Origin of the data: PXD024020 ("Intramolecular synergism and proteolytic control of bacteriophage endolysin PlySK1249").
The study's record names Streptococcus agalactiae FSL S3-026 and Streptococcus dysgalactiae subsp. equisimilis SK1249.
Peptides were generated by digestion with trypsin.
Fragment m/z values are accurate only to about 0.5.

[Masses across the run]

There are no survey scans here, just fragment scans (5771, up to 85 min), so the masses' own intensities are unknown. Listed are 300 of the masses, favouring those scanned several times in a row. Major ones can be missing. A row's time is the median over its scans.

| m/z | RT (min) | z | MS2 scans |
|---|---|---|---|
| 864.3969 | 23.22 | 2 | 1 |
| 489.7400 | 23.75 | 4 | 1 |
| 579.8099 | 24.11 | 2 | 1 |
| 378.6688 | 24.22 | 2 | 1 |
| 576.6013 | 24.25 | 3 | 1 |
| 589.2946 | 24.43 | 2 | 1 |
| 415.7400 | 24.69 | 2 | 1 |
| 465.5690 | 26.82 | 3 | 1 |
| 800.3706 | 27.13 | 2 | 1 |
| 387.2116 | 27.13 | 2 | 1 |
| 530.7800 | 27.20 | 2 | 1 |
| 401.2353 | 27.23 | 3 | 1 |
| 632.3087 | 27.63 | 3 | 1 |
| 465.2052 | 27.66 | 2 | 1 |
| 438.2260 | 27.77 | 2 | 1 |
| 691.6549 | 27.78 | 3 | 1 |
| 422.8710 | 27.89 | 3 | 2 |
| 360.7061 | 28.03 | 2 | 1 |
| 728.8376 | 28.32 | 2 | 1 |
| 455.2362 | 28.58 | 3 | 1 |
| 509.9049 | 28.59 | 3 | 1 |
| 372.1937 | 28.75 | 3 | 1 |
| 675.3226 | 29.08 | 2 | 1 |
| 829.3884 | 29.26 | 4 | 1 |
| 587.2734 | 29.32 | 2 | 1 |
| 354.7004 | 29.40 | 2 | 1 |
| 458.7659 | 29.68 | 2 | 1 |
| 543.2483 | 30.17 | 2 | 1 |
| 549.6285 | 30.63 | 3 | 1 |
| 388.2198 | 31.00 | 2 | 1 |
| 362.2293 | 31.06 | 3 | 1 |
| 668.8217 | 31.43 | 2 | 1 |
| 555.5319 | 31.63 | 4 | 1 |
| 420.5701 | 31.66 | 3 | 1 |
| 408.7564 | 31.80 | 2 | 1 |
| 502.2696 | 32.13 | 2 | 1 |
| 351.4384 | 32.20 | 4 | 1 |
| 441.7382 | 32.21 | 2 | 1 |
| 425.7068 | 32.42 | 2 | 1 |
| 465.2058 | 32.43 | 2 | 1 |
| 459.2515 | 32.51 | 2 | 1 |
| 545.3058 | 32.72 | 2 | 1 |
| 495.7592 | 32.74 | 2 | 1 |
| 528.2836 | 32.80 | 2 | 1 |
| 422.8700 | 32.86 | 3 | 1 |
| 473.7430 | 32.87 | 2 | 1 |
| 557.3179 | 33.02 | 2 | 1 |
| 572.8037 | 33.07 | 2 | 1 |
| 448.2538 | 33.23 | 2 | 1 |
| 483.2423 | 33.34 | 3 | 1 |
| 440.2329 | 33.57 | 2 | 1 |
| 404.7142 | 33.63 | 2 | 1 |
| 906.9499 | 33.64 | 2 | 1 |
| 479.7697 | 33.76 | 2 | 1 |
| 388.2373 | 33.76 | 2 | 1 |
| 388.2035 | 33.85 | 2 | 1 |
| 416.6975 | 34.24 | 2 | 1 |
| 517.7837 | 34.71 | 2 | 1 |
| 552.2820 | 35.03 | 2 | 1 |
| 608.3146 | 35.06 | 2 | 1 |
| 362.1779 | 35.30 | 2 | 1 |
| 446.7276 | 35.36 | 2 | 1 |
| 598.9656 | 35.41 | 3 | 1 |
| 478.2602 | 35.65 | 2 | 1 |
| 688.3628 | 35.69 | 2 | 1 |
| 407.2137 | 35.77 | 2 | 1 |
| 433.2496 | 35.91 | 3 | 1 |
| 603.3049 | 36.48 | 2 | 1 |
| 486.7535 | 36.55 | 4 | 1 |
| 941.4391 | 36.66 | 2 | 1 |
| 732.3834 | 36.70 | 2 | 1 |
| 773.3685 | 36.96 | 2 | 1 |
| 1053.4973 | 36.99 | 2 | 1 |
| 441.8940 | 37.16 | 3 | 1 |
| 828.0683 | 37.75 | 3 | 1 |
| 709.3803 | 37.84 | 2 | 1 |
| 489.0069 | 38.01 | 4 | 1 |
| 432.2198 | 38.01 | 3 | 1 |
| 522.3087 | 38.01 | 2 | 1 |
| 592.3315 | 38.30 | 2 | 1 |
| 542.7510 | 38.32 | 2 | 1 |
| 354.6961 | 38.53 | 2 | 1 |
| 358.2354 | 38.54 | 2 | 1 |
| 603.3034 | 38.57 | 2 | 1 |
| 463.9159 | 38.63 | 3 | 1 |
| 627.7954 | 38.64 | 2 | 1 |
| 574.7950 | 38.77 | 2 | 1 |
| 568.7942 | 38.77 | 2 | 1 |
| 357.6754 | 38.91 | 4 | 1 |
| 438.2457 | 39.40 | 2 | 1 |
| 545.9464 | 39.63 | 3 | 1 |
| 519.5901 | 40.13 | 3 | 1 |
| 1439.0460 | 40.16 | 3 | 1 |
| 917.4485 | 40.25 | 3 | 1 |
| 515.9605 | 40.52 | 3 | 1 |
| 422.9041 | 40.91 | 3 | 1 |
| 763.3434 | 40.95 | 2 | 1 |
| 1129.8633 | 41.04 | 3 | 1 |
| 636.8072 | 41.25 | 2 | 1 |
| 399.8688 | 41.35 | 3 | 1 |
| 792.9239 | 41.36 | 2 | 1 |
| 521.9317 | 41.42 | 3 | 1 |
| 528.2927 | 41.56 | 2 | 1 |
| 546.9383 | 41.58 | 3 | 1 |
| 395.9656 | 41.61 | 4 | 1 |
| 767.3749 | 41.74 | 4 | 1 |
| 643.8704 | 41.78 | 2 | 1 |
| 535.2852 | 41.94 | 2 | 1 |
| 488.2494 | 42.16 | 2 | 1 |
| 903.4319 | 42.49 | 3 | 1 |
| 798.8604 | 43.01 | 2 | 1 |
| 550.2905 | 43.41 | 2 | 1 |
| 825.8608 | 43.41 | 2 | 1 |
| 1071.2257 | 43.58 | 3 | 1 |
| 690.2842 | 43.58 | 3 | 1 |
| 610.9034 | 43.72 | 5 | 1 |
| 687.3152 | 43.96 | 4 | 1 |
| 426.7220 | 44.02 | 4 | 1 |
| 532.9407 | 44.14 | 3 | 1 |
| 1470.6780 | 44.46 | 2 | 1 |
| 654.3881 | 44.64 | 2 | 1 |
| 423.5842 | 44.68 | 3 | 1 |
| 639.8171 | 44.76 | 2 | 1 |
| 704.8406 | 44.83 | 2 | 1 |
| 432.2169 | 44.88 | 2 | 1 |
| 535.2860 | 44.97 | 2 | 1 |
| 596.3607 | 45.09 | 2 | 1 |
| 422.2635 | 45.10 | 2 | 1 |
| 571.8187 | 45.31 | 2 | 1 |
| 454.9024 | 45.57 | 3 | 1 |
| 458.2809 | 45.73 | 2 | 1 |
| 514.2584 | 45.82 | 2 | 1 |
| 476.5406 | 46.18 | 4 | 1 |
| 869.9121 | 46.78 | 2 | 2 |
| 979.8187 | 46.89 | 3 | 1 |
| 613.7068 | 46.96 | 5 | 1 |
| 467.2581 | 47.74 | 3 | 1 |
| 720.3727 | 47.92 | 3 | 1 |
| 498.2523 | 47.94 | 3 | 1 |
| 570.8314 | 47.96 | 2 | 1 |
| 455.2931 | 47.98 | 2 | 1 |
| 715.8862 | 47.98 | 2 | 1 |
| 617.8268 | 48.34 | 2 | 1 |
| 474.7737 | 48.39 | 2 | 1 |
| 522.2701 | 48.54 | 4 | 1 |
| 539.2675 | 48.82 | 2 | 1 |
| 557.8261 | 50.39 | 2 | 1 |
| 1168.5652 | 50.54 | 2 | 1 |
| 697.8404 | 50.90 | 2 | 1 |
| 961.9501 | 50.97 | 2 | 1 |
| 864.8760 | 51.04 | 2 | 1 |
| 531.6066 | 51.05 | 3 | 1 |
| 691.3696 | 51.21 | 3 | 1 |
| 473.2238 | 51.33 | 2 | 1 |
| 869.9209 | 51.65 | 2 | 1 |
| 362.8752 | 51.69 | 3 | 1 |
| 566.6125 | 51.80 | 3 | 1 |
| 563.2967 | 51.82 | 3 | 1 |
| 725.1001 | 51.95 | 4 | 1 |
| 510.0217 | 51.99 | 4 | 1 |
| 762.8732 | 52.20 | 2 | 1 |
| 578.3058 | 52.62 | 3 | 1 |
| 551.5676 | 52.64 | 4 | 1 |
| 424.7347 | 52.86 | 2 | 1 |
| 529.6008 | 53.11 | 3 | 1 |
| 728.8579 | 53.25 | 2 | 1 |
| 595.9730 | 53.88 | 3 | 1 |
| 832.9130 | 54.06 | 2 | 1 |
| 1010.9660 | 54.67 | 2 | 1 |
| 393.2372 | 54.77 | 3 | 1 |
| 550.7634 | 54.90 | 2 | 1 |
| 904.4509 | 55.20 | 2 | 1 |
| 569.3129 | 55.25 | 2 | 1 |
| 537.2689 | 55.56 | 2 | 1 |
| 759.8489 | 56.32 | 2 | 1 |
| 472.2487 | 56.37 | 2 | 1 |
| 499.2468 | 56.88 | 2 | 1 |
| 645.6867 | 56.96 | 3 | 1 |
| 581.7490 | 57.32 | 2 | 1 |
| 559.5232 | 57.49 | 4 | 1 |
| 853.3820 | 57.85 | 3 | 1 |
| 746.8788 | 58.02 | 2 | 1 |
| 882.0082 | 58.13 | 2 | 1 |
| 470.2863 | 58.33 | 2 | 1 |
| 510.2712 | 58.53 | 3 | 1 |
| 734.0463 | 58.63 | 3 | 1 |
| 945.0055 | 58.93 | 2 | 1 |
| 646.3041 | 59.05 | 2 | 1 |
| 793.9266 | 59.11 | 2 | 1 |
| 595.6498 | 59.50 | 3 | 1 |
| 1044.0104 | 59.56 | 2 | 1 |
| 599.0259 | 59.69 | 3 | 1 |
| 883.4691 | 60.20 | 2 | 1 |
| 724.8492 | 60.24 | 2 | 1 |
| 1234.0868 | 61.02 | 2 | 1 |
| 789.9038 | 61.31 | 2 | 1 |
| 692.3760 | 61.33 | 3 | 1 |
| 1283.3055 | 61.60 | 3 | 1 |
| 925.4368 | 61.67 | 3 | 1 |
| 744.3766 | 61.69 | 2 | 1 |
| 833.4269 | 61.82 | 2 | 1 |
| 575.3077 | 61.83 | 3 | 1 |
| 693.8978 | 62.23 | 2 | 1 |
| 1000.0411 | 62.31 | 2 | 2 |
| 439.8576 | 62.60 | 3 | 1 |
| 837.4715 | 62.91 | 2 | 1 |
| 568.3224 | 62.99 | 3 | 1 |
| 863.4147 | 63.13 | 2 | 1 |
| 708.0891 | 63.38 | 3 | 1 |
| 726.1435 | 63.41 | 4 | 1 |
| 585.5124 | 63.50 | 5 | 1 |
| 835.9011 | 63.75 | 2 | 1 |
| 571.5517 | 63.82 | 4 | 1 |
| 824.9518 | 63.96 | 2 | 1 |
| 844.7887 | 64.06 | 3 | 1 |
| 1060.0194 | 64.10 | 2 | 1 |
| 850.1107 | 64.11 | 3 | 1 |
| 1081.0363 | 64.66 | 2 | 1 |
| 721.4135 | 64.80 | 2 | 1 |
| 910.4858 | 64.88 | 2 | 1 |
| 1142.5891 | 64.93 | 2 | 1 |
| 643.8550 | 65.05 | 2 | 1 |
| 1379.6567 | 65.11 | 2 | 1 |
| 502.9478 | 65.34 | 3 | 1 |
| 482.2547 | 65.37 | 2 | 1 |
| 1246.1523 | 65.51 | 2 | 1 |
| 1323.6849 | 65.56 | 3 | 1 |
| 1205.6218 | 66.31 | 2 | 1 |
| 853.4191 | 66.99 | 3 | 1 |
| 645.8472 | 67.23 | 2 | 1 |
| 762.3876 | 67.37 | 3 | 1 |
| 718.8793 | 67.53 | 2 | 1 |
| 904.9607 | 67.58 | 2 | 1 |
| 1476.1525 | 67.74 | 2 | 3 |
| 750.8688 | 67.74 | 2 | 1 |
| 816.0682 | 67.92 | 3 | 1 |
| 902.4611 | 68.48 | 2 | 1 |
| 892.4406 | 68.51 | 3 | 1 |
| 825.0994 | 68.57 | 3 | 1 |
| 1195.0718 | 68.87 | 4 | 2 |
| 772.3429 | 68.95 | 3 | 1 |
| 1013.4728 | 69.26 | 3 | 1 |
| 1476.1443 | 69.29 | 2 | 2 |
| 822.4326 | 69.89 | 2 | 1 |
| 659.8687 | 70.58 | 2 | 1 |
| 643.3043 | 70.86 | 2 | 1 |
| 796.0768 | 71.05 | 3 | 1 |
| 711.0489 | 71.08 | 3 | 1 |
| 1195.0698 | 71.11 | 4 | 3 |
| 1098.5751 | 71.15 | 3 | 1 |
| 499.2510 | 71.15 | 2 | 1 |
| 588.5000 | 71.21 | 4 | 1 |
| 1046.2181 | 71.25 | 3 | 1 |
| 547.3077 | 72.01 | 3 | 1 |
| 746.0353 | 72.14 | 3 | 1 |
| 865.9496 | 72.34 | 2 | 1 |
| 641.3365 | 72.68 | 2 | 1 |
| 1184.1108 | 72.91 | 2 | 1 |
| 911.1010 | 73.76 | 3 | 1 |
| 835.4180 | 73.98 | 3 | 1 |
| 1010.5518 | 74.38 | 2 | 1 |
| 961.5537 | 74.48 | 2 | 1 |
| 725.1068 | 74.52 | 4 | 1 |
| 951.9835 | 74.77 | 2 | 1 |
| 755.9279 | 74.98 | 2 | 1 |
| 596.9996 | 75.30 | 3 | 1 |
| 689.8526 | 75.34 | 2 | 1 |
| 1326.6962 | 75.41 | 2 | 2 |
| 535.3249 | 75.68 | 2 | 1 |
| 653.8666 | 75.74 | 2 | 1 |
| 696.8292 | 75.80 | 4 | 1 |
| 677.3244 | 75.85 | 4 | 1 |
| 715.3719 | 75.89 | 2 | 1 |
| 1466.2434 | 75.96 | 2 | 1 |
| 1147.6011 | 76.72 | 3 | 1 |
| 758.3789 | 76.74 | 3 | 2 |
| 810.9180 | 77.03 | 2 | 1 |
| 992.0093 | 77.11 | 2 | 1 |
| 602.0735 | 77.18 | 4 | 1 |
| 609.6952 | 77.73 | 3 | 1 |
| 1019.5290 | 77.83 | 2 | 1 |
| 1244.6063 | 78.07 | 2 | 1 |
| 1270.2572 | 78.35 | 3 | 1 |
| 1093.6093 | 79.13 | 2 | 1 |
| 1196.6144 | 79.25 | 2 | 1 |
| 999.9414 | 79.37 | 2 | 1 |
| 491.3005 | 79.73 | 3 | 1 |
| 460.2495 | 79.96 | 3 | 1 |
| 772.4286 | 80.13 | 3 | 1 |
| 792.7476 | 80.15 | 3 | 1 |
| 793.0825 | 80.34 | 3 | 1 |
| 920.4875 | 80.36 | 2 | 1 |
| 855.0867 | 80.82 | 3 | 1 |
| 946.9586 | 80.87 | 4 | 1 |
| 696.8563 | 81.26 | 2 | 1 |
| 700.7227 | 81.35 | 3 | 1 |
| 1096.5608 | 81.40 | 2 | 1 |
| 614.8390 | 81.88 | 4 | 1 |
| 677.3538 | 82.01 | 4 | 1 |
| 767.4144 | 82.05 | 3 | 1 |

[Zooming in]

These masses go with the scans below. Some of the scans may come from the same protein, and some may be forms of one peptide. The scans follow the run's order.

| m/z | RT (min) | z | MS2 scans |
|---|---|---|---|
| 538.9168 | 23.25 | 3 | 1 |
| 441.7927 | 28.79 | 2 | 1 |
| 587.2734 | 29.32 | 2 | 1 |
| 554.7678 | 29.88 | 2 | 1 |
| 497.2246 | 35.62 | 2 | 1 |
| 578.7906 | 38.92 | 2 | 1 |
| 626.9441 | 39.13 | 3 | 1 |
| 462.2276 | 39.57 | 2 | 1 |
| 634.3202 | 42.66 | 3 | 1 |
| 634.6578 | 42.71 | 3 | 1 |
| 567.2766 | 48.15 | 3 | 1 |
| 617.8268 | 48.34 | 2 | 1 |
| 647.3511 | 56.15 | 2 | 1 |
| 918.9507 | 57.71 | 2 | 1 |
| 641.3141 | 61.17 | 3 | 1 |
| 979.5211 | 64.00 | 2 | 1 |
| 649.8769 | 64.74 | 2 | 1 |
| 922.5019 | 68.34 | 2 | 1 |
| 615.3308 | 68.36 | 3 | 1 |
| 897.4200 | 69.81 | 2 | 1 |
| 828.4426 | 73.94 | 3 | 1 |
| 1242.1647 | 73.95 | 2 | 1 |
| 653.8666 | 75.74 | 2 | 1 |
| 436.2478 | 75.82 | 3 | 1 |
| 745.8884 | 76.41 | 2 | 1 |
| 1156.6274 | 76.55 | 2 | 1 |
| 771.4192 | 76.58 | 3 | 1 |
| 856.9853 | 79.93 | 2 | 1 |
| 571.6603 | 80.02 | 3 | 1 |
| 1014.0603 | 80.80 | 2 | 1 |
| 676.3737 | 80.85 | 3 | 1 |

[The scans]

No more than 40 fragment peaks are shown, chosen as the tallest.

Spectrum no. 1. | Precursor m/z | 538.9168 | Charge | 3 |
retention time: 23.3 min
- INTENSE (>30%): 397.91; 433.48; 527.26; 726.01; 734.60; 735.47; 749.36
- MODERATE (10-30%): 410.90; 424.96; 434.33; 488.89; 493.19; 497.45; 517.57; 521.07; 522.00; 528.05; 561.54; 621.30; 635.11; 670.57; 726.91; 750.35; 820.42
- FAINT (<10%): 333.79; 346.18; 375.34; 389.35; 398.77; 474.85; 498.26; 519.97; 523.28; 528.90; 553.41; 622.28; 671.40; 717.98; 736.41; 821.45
Ranked matches: none found

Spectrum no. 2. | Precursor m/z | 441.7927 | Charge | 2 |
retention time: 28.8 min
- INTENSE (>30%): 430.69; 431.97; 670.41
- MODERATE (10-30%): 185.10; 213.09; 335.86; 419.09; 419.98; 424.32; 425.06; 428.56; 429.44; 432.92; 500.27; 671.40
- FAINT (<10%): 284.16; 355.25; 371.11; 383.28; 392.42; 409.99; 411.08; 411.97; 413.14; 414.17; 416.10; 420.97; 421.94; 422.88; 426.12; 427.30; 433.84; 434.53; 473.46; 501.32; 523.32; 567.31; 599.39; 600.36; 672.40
Ranked matches:
1) VIAVAPGKK: 0.99
From: 5'-nucleotidase (yhcR, A0A8B4RCY6)
Peak labels: 185.10 -> a2, 213.09 -> b2, 284.16 -> b3, 335.86 -> y7^2, 355.25 -> a4, 383.28 -> b4, 392.42 -> y8^2, 500.27 -> y5, 501.32 -> y5 13C, 523.32 -> a6, 599.39 -> y6, 600.36 -> y6 13C, 670.41 -> y7, 671.40 -> y7 13C

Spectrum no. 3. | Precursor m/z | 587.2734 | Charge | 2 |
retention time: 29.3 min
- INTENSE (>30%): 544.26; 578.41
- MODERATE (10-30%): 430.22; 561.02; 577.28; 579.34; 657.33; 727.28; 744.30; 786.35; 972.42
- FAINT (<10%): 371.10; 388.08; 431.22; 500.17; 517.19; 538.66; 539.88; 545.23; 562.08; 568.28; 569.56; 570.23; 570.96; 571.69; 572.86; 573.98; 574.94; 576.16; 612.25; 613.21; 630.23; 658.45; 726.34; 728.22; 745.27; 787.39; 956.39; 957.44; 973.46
Ranked matches:
1) SNGEEINPDAK: 0.99
From: 5'-nucleotidase (yhcR, A0A8B4RCY6)
Peak labels: 371.10 -> b4-17, 388.08 -> b4, 430.22 -> y4, 431.22 -> y4 13C, 500.17 -> b5-17, 517.19 -> b5, 544.26 -> y5, 545.23 -> y5 13C, 578.41 -> precursor-18^2, 612.25 -> b6-18, 613.21 -> b6-17, 630.23 -> b6, 657.33 -> y6, 658.45 -> y6 13C, 726.34 -> b7-18, 727.28 -> b7-17, 728.22 -> b7-17 13C, 744.30 -> b7, 745.27 -> b7 13C, 786.35 -> y7, 787.39 -> y7 13C, 956.39 -> b9, 957.44 -> b9 13C, 972.42 -> y9, 973.46 -> y9 13C

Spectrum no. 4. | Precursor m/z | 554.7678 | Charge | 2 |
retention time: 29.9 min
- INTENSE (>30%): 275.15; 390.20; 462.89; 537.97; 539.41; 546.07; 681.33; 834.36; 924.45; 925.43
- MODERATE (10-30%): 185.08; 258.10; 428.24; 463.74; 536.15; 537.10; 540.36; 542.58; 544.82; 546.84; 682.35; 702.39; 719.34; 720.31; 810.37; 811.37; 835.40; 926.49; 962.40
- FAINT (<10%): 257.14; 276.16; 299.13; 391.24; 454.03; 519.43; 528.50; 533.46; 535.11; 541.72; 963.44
Ranked matches:
1) ALNEQYDQK: 0.99
From: 5'-nucleotidase (yhcR, A0A8B4RCY6)
Peak labels: 185.08 -> b2, 257.14 -> y2-18, 258.10 -> y2-17, 275.15 -> y2, 299.13 -> b3, 390.20 -> y3, 391.24 -> y3 13C, 428.24 -> b4, 462.89 -> y7^2, 519.43 -> y8^2, 535.11 -> y4-18, 546.07 -> precursor-18^2, 681.33 -> y5, 682.35 -> y5 13C, 702.39 -> b6-17, 719.34 -> b6, 720.31 -> b6 13C, 810.37 -> y6, 811.37 -> y6 13C, 834.36 -> b7, 835.40 -> b7 13C, 924.45 -> y7, 925.43 -> y7 13C, 962.40 -> b8, 963.44 -> b8 13C

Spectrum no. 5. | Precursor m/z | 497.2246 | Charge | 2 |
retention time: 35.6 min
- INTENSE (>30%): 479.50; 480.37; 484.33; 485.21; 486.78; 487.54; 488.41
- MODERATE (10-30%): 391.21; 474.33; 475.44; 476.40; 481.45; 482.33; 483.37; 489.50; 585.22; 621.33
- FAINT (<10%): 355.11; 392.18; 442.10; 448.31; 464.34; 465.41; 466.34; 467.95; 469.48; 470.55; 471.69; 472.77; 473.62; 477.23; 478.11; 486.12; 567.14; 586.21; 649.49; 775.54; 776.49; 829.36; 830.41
Ranked matches:
1) EGGEETPFK: 0.45
From: 5'-nucleotidase (yhcR, A0A8B4RCY6), if the peptide is right
Peak labels: 355.11 -> b4-18, 391.21 -> y3, 392.18 -> y3 13C, 474.33 -> y4-18 or a5, 488.41 -> precursor-18^2, 585.22 -> b6-18, 586.21 -> b6-18 13C, 621.33 -> y5, 829.36 -> b8-18

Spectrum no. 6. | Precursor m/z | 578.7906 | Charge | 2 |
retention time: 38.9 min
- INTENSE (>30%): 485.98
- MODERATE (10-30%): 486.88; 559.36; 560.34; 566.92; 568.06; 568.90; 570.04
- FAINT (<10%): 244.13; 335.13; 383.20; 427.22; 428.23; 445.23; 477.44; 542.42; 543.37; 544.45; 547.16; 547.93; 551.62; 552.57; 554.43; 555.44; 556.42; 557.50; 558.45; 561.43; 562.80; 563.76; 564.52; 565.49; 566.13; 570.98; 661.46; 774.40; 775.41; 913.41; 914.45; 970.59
Ranked matches:
1) ADPVNSSELPK: 0.90
From: Cell division protein DivIB (divIB, X5K3B2)
Peak labels: 244.13 -> y2, 383.20 -> b4, 485.98 -> y9^2 or y4, 543.37 -> y10^2, 555.44 -> y5-18, 566.13 -> b6-18, 570.04 -> precursor-18^2, 774.40 -> y7, 775.41 -> y7 13C, 913.41 -> b9, 914.45 -> b9 13C, 970.59 -> y9

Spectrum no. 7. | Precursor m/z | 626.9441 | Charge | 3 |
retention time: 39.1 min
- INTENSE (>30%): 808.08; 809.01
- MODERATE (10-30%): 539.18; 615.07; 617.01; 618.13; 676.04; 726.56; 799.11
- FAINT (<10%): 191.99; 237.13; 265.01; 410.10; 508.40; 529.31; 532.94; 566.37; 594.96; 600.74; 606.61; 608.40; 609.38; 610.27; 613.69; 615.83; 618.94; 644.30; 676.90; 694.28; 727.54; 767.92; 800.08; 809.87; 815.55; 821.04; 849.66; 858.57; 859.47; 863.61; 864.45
Ranked matches:
1) YTYTDNKEGGEETPFK: 0.90
From: 5'-nucleotidase (yhcR, A0A8B4RCY6)
Peak labels: 237.13 -> a2, 265.01 -> b2, 410.10 -> b3-18, 508.40 -> b8^2, 529.31 -> b4, 539.18 -> y14^3, 644.30 -> b5, 676.04 -> y12^2, 694.28 -> b12^2, 726.56 -> y13^2, 799.11 -> y14-18^2, 808.08 -> y14^2, 858.57 -> y15^2

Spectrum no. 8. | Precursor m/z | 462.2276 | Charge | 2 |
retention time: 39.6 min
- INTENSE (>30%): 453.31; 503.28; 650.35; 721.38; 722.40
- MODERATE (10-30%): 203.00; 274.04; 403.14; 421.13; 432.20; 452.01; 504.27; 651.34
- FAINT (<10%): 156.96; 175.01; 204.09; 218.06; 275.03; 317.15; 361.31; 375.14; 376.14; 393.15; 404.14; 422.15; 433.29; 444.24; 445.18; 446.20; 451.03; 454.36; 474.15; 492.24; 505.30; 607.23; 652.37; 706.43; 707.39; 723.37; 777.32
Ranked matches:
1) SDAFADVAK: 0.99
From: Uncharacterized protein conserved in bacteria (AX245_02700, R4ZC53)
Peak labels: 175.01 -> a2, 203.00 -> b2, 218.06 -> y2, 274.04 -> b3, 317.15 -> y3, 361.31 -> y7^2, 393.15 -> a4, 403.14 -> b4-18, 404.14 -> b4-18 13C, 421.13 -> b4, 422.15 -> b4 13C, 432.20 -> y4, 433.29 -> y4 13C, 453.31 -> precursor-18^2, 474.15 -> b5-18, 492.24 -> b5, 503.28 -> y5, 504.27 -> y5 13C, 607.23 -> b6, 650.35 -> y6, 651.34 -> y6 13C, 706.43 -> b7, 721.38 -> y7, 722.40 -> y7 13C, 777.32 -> b8

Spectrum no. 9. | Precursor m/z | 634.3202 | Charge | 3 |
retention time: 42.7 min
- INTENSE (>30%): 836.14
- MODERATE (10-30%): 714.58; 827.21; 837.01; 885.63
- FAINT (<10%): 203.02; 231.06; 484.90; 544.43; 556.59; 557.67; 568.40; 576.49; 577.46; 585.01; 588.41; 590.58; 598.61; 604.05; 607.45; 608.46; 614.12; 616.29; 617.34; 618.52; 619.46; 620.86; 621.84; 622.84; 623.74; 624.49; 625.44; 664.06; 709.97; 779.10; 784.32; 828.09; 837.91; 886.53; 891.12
Ranked matches:
1) MVNETITQNDGTHSIIK: 0.90
From: 5'-nucleotidase (yhcR, A0A8B4RCY6)
Peak labels: 203.02 -> a2, 231.06 -> b2, 607.45 -> y11^2, 664.06 -> y12^2, 714.58 -> y13^2, 779.10 -> y14^2, 827.21 -> y15-18^2, 836.14 -> y15^2, 885.63 -> y16^2

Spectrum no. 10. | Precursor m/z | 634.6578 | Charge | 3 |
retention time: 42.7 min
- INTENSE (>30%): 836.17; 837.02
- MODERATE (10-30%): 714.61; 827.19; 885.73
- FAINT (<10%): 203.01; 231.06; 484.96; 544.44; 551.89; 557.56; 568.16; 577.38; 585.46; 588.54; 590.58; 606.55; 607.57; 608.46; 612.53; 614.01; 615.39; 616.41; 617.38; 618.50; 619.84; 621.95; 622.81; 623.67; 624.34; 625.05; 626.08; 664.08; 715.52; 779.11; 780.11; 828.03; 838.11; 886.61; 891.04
Ranked matches:
1) MVNETITQNDGTHSIIK at M+1: 0.85
From: 5'-nucleotidase (yhcR, A0A8B4RCY6)
Peak labels: 231.06 -> b2, 607.57 -> y11^2, 664.08 -> y12^2, 714.61 -> y13^2, 779.11 -> y14^2, 827.19 -> y15-18^2, 836.17 -> y15^2, 885.73 -> y16^2

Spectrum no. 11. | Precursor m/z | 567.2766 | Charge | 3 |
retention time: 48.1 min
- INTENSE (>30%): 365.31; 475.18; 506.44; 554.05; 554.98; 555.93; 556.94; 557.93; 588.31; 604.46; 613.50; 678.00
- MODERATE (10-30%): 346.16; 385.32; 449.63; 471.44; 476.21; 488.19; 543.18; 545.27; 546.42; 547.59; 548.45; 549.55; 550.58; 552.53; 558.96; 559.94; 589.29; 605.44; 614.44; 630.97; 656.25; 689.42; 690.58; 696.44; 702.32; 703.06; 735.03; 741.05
Ranked matches:
1) SHEGQMVELTLENGR: 0.99
From: Uncharacterized protein conserved in bacteria (AX245_02700, R4ZC53)
Peak labels: 346.16 -> y3, 385.32 -> b7^2, 449.63 -> b8^2, 475.18 -> y4, 476.21 -> y4 13C, 506.44 -> b9^2, 556.94 -> b10^2, 588.31 -> y5, 589.29 -> y5 13C, 613.50 -> b11^2, 678.00 -> b12^2, 689.42 -> y6, 735.03 -> b13^2

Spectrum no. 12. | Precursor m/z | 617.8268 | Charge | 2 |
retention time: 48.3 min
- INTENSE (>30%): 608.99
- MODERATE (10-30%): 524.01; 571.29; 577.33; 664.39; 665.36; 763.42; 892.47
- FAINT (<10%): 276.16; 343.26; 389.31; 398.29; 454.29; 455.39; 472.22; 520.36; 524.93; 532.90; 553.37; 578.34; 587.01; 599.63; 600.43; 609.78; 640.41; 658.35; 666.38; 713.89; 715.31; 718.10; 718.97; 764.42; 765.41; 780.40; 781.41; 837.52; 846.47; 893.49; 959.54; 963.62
Ranked matches:
1) IGTAEVSGMITR: 0.99
From: 5'-nucleotidase (yhcR, A0A8B4RCY6)
Peak labels: 276.16 -> y2, 343.26 -> b4, 389.31 -> y3, 454.29 -> b5-18, 472.22 -> b5, 520.36 -> y4, 524.01 -> y10-18^2, 532.90 -> y10^2, 553.37 -> b6-18, 571.29 -> b6, 577.33 -> y5, 578.34 -> y5 13C, 608.99 -> precursor-18^2, 640.41 -> b7-18, 658.35 -> b7, 664.39 -> y6, 665.36 -> y6 13C, 715.31 -> b8, 763.42 -> y7, 764.42 -> y7 13C, 846.47 -> b9, 892.47 -> y8, 893.49 -> y8 13C, 959.54 -> b10, 963.62 -> y9

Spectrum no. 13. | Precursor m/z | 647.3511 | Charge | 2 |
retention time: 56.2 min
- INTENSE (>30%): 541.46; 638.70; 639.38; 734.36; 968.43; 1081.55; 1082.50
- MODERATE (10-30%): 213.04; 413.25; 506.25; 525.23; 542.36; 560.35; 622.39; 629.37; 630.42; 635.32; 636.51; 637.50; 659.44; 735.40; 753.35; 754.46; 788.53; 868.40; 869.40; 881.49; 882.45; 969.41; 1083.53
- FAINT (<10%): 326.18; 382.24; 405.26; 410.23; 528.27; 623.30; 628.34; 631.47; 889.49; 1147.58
Ranked matches:
1) VIISFVETEEK: 0.99
From: Co-chaperonin GroES (groES, Q9AME8)
Peak labels: 213.04 -> b2, 326.18 -> b3, 405.26 -> y3, 413.25 -> b4, 506.25 -> y4, 541.46 -> y9^2, 560.35 -> b5, 635.32 -> y5, 638.70 -> precursor-18^2, 659.44 -> b6, 734.36 -> y6, 735.40 -> y6 13C, 788.53 -> b7, 881.49 -> y7, 882.45 -> y7 13C, 889.49 -> b8, 968.43 -> y8, 969.41 -> y8 13C, 1081.55 -> y9, 1082.50 -> y9 13C, 1147.58 -> b10

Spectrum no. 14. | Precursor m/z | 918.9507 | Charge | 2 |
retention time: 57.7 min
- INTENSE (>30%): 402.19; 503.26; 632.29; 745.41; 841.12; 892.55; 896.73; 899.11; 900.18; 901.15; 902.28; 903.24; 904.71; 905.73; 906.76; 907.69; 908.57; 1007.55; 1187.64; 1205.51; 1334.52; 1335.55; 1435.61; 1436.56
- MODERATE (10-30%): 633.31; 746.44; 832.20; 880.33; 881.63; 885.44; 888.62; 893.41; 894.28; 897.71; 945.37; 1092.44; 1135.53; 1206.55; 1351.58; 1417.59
Ranked matches:
1) GVLDTDTQDFIETPSAK: 0.99
From: 5'-nucleotidase (yhcR, A0A8B4RCY6)
Peak labels: 402.19 -> y4, 503.26 -> y5, 632.29 -> y6, 633.31 -> y6 13C, 745.41 -> y7, 746.44 -> y7 13C, 841.12 -> y15^2, 881.63 -> y16-18^2, 892.55 -> y8, 893.41 -> y8 13C, 945.37 -> b9, 1007.55 -> y9, 1092.44 -> b10, 1135.53 -> y10, 1205.51 -> b11, 1206.55 -> b11 13C, 1334.52 -> b12, 1335.55 -> b12 13C, 1351.58 -> y12, 1417.59 -> b13-18, 1435.61 -> b13, 1436.56 -> b13 13C

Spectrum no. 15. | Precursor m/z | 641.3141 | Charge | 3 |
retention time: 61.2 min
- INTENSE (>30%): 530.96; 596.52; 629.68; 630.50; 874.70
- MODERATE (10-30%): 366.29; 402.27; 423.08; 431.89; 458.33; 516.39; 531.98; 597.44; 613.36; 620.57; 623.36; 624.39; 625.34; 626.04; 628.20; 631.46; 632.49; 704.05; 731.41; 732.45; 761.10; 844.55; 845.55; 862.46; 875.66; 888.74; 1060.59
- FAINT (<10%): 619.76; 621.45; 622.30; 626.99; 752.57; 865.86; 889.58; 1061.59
Ranked matches:
1) KSWPDIDFAMTNNGGIR: 0.90
From: 5'-nucleotidase (yhcR, A0A8B4RCY6)
Peak labels: 366.29 -> y7^2, 402.27 -> y4 or b3, 431.89 -> y8^2, 516.39 -> y5, 530.96 -> b9^2, 596.52 -> b10^2, 613.36 -> y6-17, 704.05 -> b12^2, 731.41 -> y7, 732.45 -> y7 13C, 761.10 -> y14^2 or b13^2, 862.46 -> y8, 874.70 -> b16^2, 1060.59 -> b9, 1061.59 -> b9 13C

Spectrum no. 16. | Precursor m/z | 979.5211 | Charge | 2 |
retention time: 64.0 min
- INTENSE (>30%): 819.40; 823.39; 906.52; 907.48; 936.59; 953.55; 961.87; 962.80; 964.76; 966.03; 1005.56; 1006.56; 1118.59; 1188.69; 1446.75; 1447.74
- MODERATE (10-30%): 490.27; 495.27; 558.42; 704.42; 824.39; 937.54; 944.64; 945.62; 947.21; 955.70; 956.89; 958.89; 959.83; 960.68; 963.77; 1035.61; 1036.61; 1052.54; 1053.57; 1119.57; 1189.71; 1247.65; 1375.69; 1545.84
Ranked matches:
1) QGNIVAQEIVSDTLNQTK: 0.90
From: 5'-nucleotidase (yhcR, A0A8B4RCY6)
Peak labels: 490.27 -> y4, 495.27 -> b5-17, 704.42 -> y6, 819.40 -> y7, 823.39 -> b8-17, 824.39 -> b8-17 13C, 906.52 -> y8, 907.48 -> y8 13C, 953.55 -> b9, 1005.56 -> y9, 1006.56 -> y9 13C, 1035.61 -> b10-17, 1036.61 -> b10-17 13C, 1052.54 -> b10, 1053.57 -> b10 13C, 1118.59 -> y10, 1119.57 -> y10 13C, 1247.65 -> y11, 1375.69 -> y12, 1446.75 -> y13, 1447.74 -> y13 13C, 1545.84 -> y14

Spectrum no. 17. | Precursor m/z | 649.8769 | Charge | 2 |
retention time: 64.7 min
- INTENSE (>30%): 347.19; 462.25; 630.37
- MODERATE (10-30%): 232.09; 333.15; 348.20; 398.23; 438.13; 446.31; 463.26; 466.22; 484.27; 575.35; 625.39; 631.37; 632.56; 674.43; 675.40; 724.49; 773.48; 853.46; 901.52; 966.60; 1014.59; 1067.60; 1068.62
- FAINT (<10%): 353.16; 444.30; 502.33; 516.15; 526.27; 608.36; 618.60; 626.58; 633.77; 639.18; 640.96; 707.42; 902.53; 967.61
Ranked matches:
1) GNILQVVEITGR: 0.99
From: 5'-nucleotidase (yhcR, A0A8B4RCY6)
Peak labels: 232.09 -> y2, 333.15 -> y3, 398.23 -> b4, 446.31 -> y4, 526.27 -> b5, 575.35 -> y5, 608.36 -> b6-17, 625.39 -> b6, 626.58 -> b6 13C, 640.96 -> precursor-18^2, 674.43 -> y6, 675.40 -> y6 13C, 707.42 -> b7-17, 724.49 -> b7, 773.48 -> y7, 853.46 -> b8, 901.52 -> y8, 902.53 -> y8 13C, 966.60 -> b9, 967.61 -> b9 13C, 1014.59 -> y9, 1067.60 -> b10, 1068.62 -> b10 13C

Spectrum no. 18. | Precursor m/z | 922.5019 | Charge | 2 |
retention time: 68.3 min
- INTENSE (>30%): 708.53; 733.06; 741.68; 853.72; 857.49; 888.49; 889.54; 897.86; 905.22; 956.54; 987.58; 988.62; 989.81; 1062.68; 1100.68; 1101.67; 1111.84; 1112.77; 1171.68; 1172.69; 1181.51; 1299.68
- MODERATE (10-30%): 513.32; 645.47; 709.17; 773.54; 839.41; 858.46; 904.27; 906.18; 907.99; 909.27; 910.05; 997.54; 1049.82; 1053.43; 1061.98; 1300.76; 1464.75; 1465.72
Ranked matches:
1) TGSADIQAIVDQANTIVK: 0.90
From: 5'-nucleotidase (yhcR, A0A8B4RCY6)
Peak labels: 645.47 -> y6, 773.54 -> y7, 839.41 -> b9-18, 857.49 -> b9, 858.46 -> b9 13C, 888.49 -> y8, 889.54 -> y8 13C, 956.54 -> b10, 987.58 -> y9, 988.62 -> y9 13C, 1100.68 -> y10, 1101.67 -> y10 13C, 1171.68 -> y11, 1172.69 -> y11 13C, 1299.68 -> y12, 1300.76 -> y12 13C

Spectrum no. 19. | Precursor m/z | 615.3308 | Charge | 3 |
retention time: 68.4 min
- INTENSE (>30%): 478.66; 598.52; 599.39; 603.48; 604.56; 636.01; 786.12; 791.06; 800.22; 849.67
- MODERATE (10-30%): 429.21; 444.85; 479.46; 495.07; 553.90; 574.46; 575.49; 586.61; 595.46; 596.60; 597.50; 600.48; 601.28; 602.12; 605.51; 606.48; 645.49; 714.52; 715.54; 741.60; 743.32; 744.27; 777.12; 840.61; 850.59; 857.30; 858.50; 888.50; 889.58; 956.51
Same neutral mass as scan 18, at another charge and at about the same time. The peaks in common include that scan's b9, b10, y6 and y8.
Ranked matches:
1) TGSADIQAIVDQANTIVK: 0.90
From: 5'-nucleotidase (yhcR, A0A8B4RCY6)
Peak labels: 429.21 -> b9^2, 444.85 -> y8^2, 478.66 -> b10^2, 574.46 -> y5, 586.61 -> y11^2, 636.01 -> b13^2, 645.49 -> y6, 743.32 -> b15^2, 744.27 -> b8, 791.06 -> b16-18^2 or y15-18^2, 800.22 -> y15^2 or b16^2, 849.67 -> b17^2, 857.30 -> b9, 888.50 -> y8, 889.58 -> y8 13C, 956.51 -> b10

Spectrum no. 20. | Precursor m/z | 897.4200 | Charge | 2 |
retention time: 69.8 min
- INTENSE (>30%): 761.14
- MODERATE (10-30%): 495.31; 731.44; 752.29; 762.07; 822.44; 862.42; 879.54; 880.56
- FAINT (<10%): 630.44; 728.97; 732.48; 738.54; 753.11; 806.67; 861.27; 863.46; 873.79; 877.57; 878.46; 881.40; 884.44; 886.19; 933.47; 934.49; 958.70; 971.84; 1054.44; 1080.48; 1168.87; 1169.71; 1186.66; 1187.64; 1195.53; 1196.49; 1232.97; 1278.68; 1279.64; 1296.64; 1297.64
Ranked matches:
1) SWPDIDFAMTNNGGIR: 0.99
From: 5'-nucleotidase (yhcR, A0A8B4RCY6)
Peak labels: 630.44 -> y6, 731.44 -> y7, 732.48 -> y7 13C, 761.14 -> y14^2, 861.27 -> b7, 862.42 -> y8, 863.46 -> y8 13C, 933.47 -> y9, 934.49 -> y9 13C, 1080.48 -> y10, 1195.53 -> y11, 1278.68 -> b11, 1279.64 -> b11 13C

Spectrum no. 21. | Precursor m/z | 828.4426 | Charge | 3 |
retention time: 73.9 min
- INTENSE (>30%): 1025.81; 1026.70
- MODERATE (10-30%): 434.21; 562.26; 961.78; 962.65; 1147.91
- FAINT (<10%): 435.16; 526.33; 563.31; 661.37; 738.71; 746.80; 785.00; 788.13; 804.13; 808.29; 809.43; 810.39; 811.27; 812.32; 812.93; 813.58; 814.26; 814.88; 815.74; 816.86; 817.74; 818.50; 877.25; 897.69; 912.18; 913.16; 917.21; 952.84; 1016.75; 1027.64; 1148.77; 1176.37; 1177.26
Ranked matches:
1) ADLLIKPDGTITWGAAQAVQPFGN: 0.90
From: 5'-nucleotidase (yhcR, A0A8B4RCY6)
Peak labels: 434.21 -> y4, 435.16 -> y4 13C, 526.33 -> b5, 562.26 -> y5, 563.31 -> y5 13C, 661.37 -> y6, 912.18 -> b18^2, 961.78 -> b19^2, 1025.81 -> b20^2, 1147.91 -> b22^2, 1176.37 -> b23^2

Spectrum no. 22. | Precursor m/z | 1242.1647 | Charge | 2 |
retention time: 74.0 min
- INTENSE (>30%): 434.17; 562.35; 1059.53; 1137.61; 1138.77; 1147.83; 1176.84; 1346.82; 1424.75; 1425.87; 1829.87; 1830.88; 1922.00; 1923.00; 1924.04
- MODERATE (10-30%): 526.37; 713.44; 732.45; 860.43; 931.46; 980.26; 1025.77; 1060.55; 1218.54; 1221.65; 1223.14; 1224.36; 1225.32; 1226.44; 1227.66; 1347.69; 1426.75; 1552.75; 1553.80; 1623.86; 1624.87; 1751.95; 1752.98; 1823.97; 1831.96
The same neutral mass as scan 21, at another charge and at about the same time. The peaks in common include that scan's b5, b20^2, b22^2, y4 and y5.
Ranked matches:
1) ADLLIKPDGTITWGAAQAVQPFGN: 0.90
From: 5'-nucleotidase (yhcR, A0A8B4RCY6)
Peak labels: 434.17 -> y4, 526.37 -> b5, 562.35 -> y5, 732.45 -> y7, 860.43 -> y8, 931.46 -> y9, 1025.77 -> b20^2, 1059.53 -> y11, 1060.55 -> y11 13C, 1137.61 -> b11, 1147.83 -> b22^2, 1221.65 -> b12-17, 1346.82 -> y13, 1347.69 -> y13 13C, 1424.75 -> b13, 1425.87 -> b13 13C, 1552.75 -> b15, 1553.80 -> b15 13C, 1623.86 -> b16, 1624.87 -> b16 13C, 1751.95 -> b17, 1752.98 -> b17 13C, 1829.87 -> y18, 1830.88 -> y18 13C, 1922.00 -> b19, 1923.00 -> b19 13C

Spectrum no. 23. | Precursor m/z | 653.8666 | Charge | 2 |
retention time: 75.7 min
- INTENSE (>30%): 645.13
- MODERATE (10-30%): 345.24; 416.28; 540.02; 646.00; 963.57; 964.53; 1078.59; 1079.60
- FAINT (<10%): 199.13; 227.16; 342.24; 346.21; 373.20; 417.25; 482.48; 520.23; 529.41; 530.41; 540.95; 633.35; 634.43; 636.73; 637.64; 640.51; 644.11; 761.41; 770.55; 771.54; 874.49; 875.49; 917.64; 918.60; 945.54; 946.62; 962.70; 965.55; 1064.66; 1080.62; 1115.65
Ranked matches:
1) QNFFLQIAGLR: 0.99
From: 5'-nucleotidase (yhcR, A0A8B4RCY6)
Peak labels: 345.24 -> y3, 373.20 -> b3-17, 416.28 -> y4, 417.25 -> y4 13C, 520.23 -> b4-17, 529.41 -> y5, 530.41 -> y5 13C, 633.35 -> b5-17, 634.43 -> b5-17 13C, 640.51 -> y6-17, 645.13 -> precursor-18^2, 761.41 -> b6-17, 770.55 -> y7, 771.54 -> y7 13C, 874.49 -> b7-17, 875.49 -> b7-17 13C, 917.64 -> y8, 918.60 -> y8 13C, 945.54 -> b8-17, 946.62 -> b8-17 13C, 962.70 -> b8, 1064.66 -> y9, 1115.65 -> b10-17

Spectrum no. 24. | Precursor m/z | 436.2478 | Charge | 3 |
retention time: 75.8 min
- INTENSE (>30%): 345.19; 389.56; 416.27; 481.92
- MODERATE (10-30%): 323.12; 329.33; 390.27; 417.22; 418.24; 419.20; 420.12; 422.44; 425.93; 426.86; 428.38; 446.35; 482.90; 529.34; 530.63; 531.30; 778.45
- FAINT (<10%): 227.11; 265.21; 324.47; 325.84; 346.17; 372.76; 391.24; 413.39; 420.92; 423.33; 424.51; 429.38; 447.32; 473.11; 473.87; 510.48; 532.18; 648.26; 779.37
Same neutral mass as scan 23, at another charge and at about the same time. Recurring here: scan 23's y3, y4 and y5.
Ranked matches:
1) QNFFLQIAGLR: 0.99
From: 5'-nucleotidase (yhcR, A0A8B4RCY6)
Peak labels: 265.21 -> y5^2, 325.84 -> b5^2, 329.33 -> y6^2, 345.19 -> y3, 389.56 -> b6^2, 390.27 -> b3, 416.27 -> y4, 446.35 -> b7^2, 481.92 -> b8^2, 510.48 -> b9^2, 529.34 -> y5, 778.45 -> b6, 779.37 -> b6 13C

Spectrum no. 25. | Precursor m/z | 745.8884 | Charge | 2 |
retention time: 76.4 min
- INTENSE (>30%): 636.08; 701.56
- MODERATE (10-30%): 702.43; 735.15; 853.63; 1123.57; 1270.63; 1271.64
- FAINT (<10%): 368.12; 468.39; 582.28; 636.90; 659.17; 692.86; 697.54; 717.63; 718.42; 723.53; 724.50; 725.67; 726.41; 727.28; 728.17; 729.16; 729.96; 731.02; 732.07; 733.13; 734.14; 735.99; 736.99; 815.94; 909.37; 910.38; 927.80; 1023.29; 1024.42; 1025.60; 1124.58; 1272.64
Ranked matches:
1) LLGAINPDTEVFMA: 0.90
From: 5'-nucleotidase (yhcR, A0A8B4RCY6)
Peak labels: 368.12 -> y3, 468.39 -> b5, 582.28 -> b6, 909.37 -> y8, 910.38 -> y8 13C, 1023.29 -> y9, 1123.57 -> b11, 1124.58 -> b11 13C, 1270.63 -> b12, 1271.64 -> b12 13C

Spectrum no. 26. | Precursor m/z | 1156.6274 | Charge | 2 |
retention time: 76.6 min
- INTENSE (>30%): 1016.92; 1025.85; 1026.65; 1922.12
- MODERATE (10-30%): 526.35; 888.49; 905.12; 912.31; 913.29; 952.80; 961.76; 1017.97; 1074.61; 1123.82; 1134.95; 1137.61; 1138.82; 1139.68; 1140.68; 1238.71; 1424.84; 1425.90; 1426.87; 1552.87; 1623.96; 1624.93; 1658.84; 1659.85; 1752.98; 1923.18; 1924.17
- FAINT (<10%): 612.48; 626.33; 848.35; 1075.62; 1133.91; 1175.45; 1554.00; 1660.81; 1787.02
Relative to scan 21, this peptide measures about 171.07 Da lighter. The peaks in common include that scan's b5, b18^2, b19^2 and b20^2.
Ranked matches:
1) ADLLIKPDGTITWGAAQAVQPF: 0.90
From: 5'-nucleotidase (yhcR, A0A8B4RCY6)
Peak labels: 526.35 -> b5, 888.49 -> y9, 912.31 -> b18^2, 961.76 -> b19^2, 1025.85 -> b20^2, 1074.61 -> y10, 1075.62 -> y10 13C, 1137.61 -> b11, 1238.71 -> b12, 1424.84 -> b13, 1425.90 -> b13 13C, 1552.87 -> b15, 1554.00 -> b15 13C, 1623.96 -> b16, 1624.93 -> b16 13C, 1658.84 -> y16, 1659.85 -> y16 13C, 1787.02 -> y17, 1922.12 -> b19, 1923.18 -> b19 13C

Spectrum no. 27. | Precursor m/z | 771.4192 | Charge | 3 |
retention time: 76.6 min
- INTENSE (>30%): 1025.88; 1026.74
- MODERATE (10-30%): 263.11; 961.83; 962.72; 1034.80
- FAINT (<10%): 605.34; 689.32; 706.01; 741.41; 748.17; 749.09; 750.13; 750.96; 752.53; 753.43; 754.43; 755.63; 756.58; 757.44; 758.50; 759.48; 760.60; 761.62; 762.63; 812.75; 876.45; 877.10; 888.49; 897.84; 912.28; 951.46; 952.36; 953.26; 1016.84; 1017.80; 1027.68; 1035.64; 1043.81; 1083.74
Same neutral mass as scan 26, at another charge and at about the same time. Recurring here: that scan's b18^2, b19^2, b20^2 and y9.
Ranked matches:
1) ADLLIKPDGTITWGAAQAVQPF: 0.90
From: 5'-nucleotidase (yhcR, A0A8B4RCY6)
Peak labels: 263.11 -> y2, 689.32 -> y6, 741.41 -> b14^2, 760.60 -> y7, 876.45 -> b17^2, 888.49 -> y9, 912.28 -> b18^2, 961.83 -> b19^2, 1025.88 -> b20^2

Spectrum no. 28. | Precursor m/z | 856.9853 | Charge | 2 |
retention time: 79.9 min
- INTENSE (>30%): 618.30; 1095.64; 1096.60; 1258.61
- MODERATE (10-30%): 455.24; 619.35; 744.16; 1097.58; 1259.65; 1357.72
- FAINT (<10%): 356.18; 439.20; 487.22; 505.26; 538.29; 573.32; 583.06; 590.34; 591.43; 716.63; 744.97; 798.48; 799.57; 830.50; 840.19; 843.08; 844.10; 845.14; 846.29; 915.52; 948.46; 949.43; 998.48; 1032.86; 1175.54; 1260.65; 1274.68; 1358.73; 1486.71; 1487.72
Ranked matches:
1) LIEVYPSLFIVEYK: 0.99
From: Uncharacterized protein conserved in bacteria (AX245_02700, R4ZC53)
Peak labels: 356.18 -> b3, 439.20 -> y3, 455.24 -> b4, 538.29 -> y4, 590.34 -> a5, 618.30 -> b5, 619.35 -> b5 13C, 744.16 -> y12^2, 798.48 -> y6, 915.52 -> b8, 998.48 -> y8, 1095.64 -> y9, 1096.60 -> y9 13C, 1175.54 -> b10, 1258.61 -> y10, 1259.65 -> y10 13C, 1274.68 -> b11, 1357.72 -> y11, 1358.73 -> y11 13C, 1486.71 -> y12

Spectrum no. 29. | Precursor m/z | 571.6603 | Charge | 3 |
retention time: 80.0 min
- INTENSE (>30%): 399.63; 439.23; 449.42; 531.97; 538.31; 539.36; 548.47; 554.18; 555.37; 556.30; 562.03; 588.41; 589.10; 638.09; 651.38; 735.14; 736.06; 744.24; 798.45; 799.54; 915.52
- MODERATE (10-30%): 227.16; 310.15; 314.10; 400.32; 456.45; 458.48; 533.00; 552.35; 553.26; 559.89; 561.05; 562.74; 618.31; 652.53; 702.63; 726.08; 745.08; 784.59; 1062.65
Same neutral mass as scan 28, in a different charge state and at about the same time. Recurring here: scan 28's b5, b8, y3, y4, y6 and y12^2.
Ranked matches:
1) LIEVYPSLFIVEYK: 0.90
From: Uncharacterized protein conserved in bacteria (AX245_02700, R4ZC53)
Peak labels: 227.16 -> b2, 310.15 -> y2, 439.23 -> y3, 449.42 -> b8-18^2, 456.45 -> y7^2, 458.48 -> b8^2, 531.97 -> b9^2, 538.31 -> y4, 539.36 -> y4 13C, 548.47 -> y9^2, 588.41 -> b10^2, 618.31 -> b5, 638.09 -> b11^2, 651.38 -> y5, 652.53 -> y5 13C, 702.63 -> b12^2, 744.24 -> y12^2, 798.45 -> y6, 799.54 -> y6 13C, 915.52 -> b8, 1062.65 -> b9

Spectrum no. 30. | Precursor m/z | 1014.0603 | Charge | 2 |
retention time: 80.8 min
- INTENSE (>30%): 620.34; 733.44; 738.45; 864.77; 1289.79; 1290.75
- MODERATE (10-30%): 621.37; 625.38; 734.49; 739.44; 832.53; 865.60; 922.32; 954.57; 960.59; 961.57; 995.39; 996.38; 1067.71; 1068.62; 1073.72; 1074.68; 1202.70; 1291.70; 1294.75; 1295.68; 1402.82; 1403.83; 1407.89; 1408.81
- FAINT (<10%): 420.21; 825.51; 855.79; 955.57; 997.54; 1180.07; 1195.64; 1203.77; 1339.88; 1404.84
Ranked matches:
1) ALDPDLISEIQVISLADSK: 0.90
From: Cell division protein DivIB (divIB, X5K3B2)
Peak labels: 420.21 -> y4, 620.34 -> y6, 621.37 -> y6 13C, 625.38 -> b6, 733.44 -> y7, 734.49 -> y7 13C, 738.45 -> b7, 739.44 -> b7 13C, 825.51 -> b8, 832.53 -> y8, 855.79 -> y16-18^2, 864.77 -> y16^2, 922.32 -> y17^2, 954.57 -> b9, 955.57 -> b9 13C, 960.59 -> y9, 961.57 -> y9 13C, 1067.71 -> b10, 1068.62 -> b10 13C, 1073.72 -> y10, 1074.68 -> y10 13C, 1195.64 -> b11, 1202.70 -> y11, 1203.77 -> y11 13C, 1289.79 -> y12, 1290.75 -> y12 13C, 1294.75 -> b12, 1295.68 -> b12 13C, 1402.82 -> y13, 1403.83 -> y13 13C, 1407.89 -> b13, 1408.81 -> b13 13C

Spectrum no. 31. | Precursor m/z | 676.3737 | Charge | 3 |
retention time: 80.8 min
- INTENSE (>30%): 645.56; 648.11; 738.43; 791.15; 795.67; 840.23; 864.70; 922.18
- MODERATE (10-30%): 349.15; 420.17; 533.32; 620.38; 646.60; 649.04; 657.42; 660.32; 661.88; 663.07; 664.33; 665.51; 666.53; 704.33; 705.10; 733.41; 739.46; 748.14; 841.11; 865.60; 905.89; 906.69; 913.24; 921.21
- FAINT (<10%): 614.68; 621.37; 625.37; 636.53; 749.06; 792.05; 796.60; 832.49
Same neutral mass as scan 30, in a different charge state and at about the same time. The peaks in common include scan 30's b6, b7, y4, y6, y7, y8, y16^2 and y17^2.
Ranked matches:
1) ALDPDLISEIQVISLADSK: 0.99
From: Cell division protein DivIB (divIB, X5K3B2)
Peak labels: 349.15 -> y3, 420.17 -> y4, 533.32 -> y5, 620.38 -> y6, 621.37 -> y6 13C, 625.37 -> b6, 645.56 -> y12^2, 648.11 -> b12^2, 704.33 -> b13^2, 733.41 -> y7, 738.43 -> b7, 739.46 -> b7 13C, 748.14 -> b14^2, 795.67 -> b15-18^2, 832.49 -> y8, 840.23 -> b16^2, 864.70 -> y16^2, 922.18 -> y17^2

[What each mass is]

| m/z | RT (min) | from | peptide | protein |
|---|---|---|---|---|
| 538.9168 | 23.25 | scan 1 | unassigned | - |
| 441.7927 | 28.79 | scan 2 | VIAVAPGKK | yhcR |
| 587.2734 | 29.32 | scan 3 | SNGEEINPDAK | yhcR |
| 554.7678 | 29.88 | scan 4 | ALNEQYDQK | yhcR |
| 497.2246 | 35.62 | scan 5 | EGGEETPFK (only a guess) | yhcR, if the peptide is right |
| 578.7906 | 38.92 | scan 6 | ADPVNSSELPK | divIB |
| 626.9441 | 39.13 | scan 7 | YTYTDNKEGGEETPFK | yhcR |
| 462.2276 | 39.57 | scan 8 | SDAFADVAK | Uncharacterized protein conserved in bacteria (R4ZC53) |
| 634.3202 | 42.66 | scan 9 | MVNETITQNDGTHSIIK | yhcR |
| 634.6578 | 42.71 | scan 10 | MVNETITQNDGTHSIIK at M+1 | yhcR |
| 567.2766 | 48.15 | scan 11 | SHEGQMVELTLENGR | Uncharacterized protein conserved in bacteria (R4ZC53) |
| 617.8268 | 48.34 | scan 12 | IGTAEVSGMITR | yhcR |
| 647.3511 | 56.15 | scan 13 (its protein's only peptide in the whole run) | VIISFVETEEK | groES (rests on one peptide) |
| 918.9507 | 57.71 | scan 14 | GVLDTDTQDFIETPSAK | yhcR |
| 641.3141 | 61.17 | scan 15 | KSWPDIDFAMTNNGGIR | yhcR |
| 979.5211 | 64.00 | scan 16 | QGNIVAQEIVSDTLNQTK | yhcR |
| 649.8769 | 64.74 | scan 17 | GNILQVVEITGR | yhcR |
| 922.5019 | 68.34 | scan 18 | TGSADIQAIVDQANTIVK | yhcR |
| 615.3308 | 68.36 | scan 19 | TGSADIQAIVDQANTIVK | yhcR |
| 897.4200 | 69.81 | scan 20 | SWPDIDFAMTNNGGIR | yhcR |
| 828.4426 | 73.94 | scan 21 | ADLLIKPDGTITWGAAQAVQPFGN | yhcR |
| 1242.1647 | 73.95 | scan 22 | ADLLIKPDGTITWGAAQAVQPFGN | yhcR |
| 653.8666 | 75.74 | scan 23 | QNFFLQIAGLR | yhcR |
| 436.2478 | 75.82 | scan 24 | QNFFLQIAGLR | yhcR |
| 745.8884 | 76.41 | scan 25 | LLGAINPDTEVFMA | yhcR |
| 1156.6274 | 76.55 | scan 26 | ADLLIKPDGTITWGAAQAVQPF | yhcR |
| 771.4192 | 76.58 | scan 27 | ADLLIKPDGTITWGAAQAVQPF | yhcR |
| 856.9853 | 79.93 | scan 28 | LIEVYPSLFIVEYK | Uncharacterized protein conserved in bacteria (R4ZC53) |
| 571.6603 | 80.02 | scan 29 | LIEVYPSLFIVEYK | Uncharacterized protein conserved in bacteria (R4ZC53) |
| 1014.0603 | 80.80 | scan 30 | ALDPDLISEIQVISLADSK | divIB |
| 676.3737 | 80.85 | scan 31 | ALDPDLISEIQVISLADSK | divIB |

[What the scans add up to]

- Scans 2, 3, 4, 7, 9, 10, 12, 14, 15, 16, 17, 18, 19, 20, 21, 22, 23, 24, 25, 26 and 27: 16 peptides of 5'-nucleotidase (yhcR, A0A8B4RCY6). These scans cover residues 318-361, 368-379, 403-453, 458-493, 500-510, 534-547, 574-590 and 597-614 of its 690 residues. Scan 5 may belong here too.
- Scans 6, 30 and 31: 2 peptides of Cell division protein DivIB (divIB, X5K3B2). These scans cover residues 215-225 and 247-265 of its 378 residues.
- Scans 8, 11, 28 and 29: 3 peptides of Uncharacterized protein conserved in bacteria (AX245_02700, R4ZC53). These scans cover residues 2-10, 20-34 and 44-57 of its 95 residues.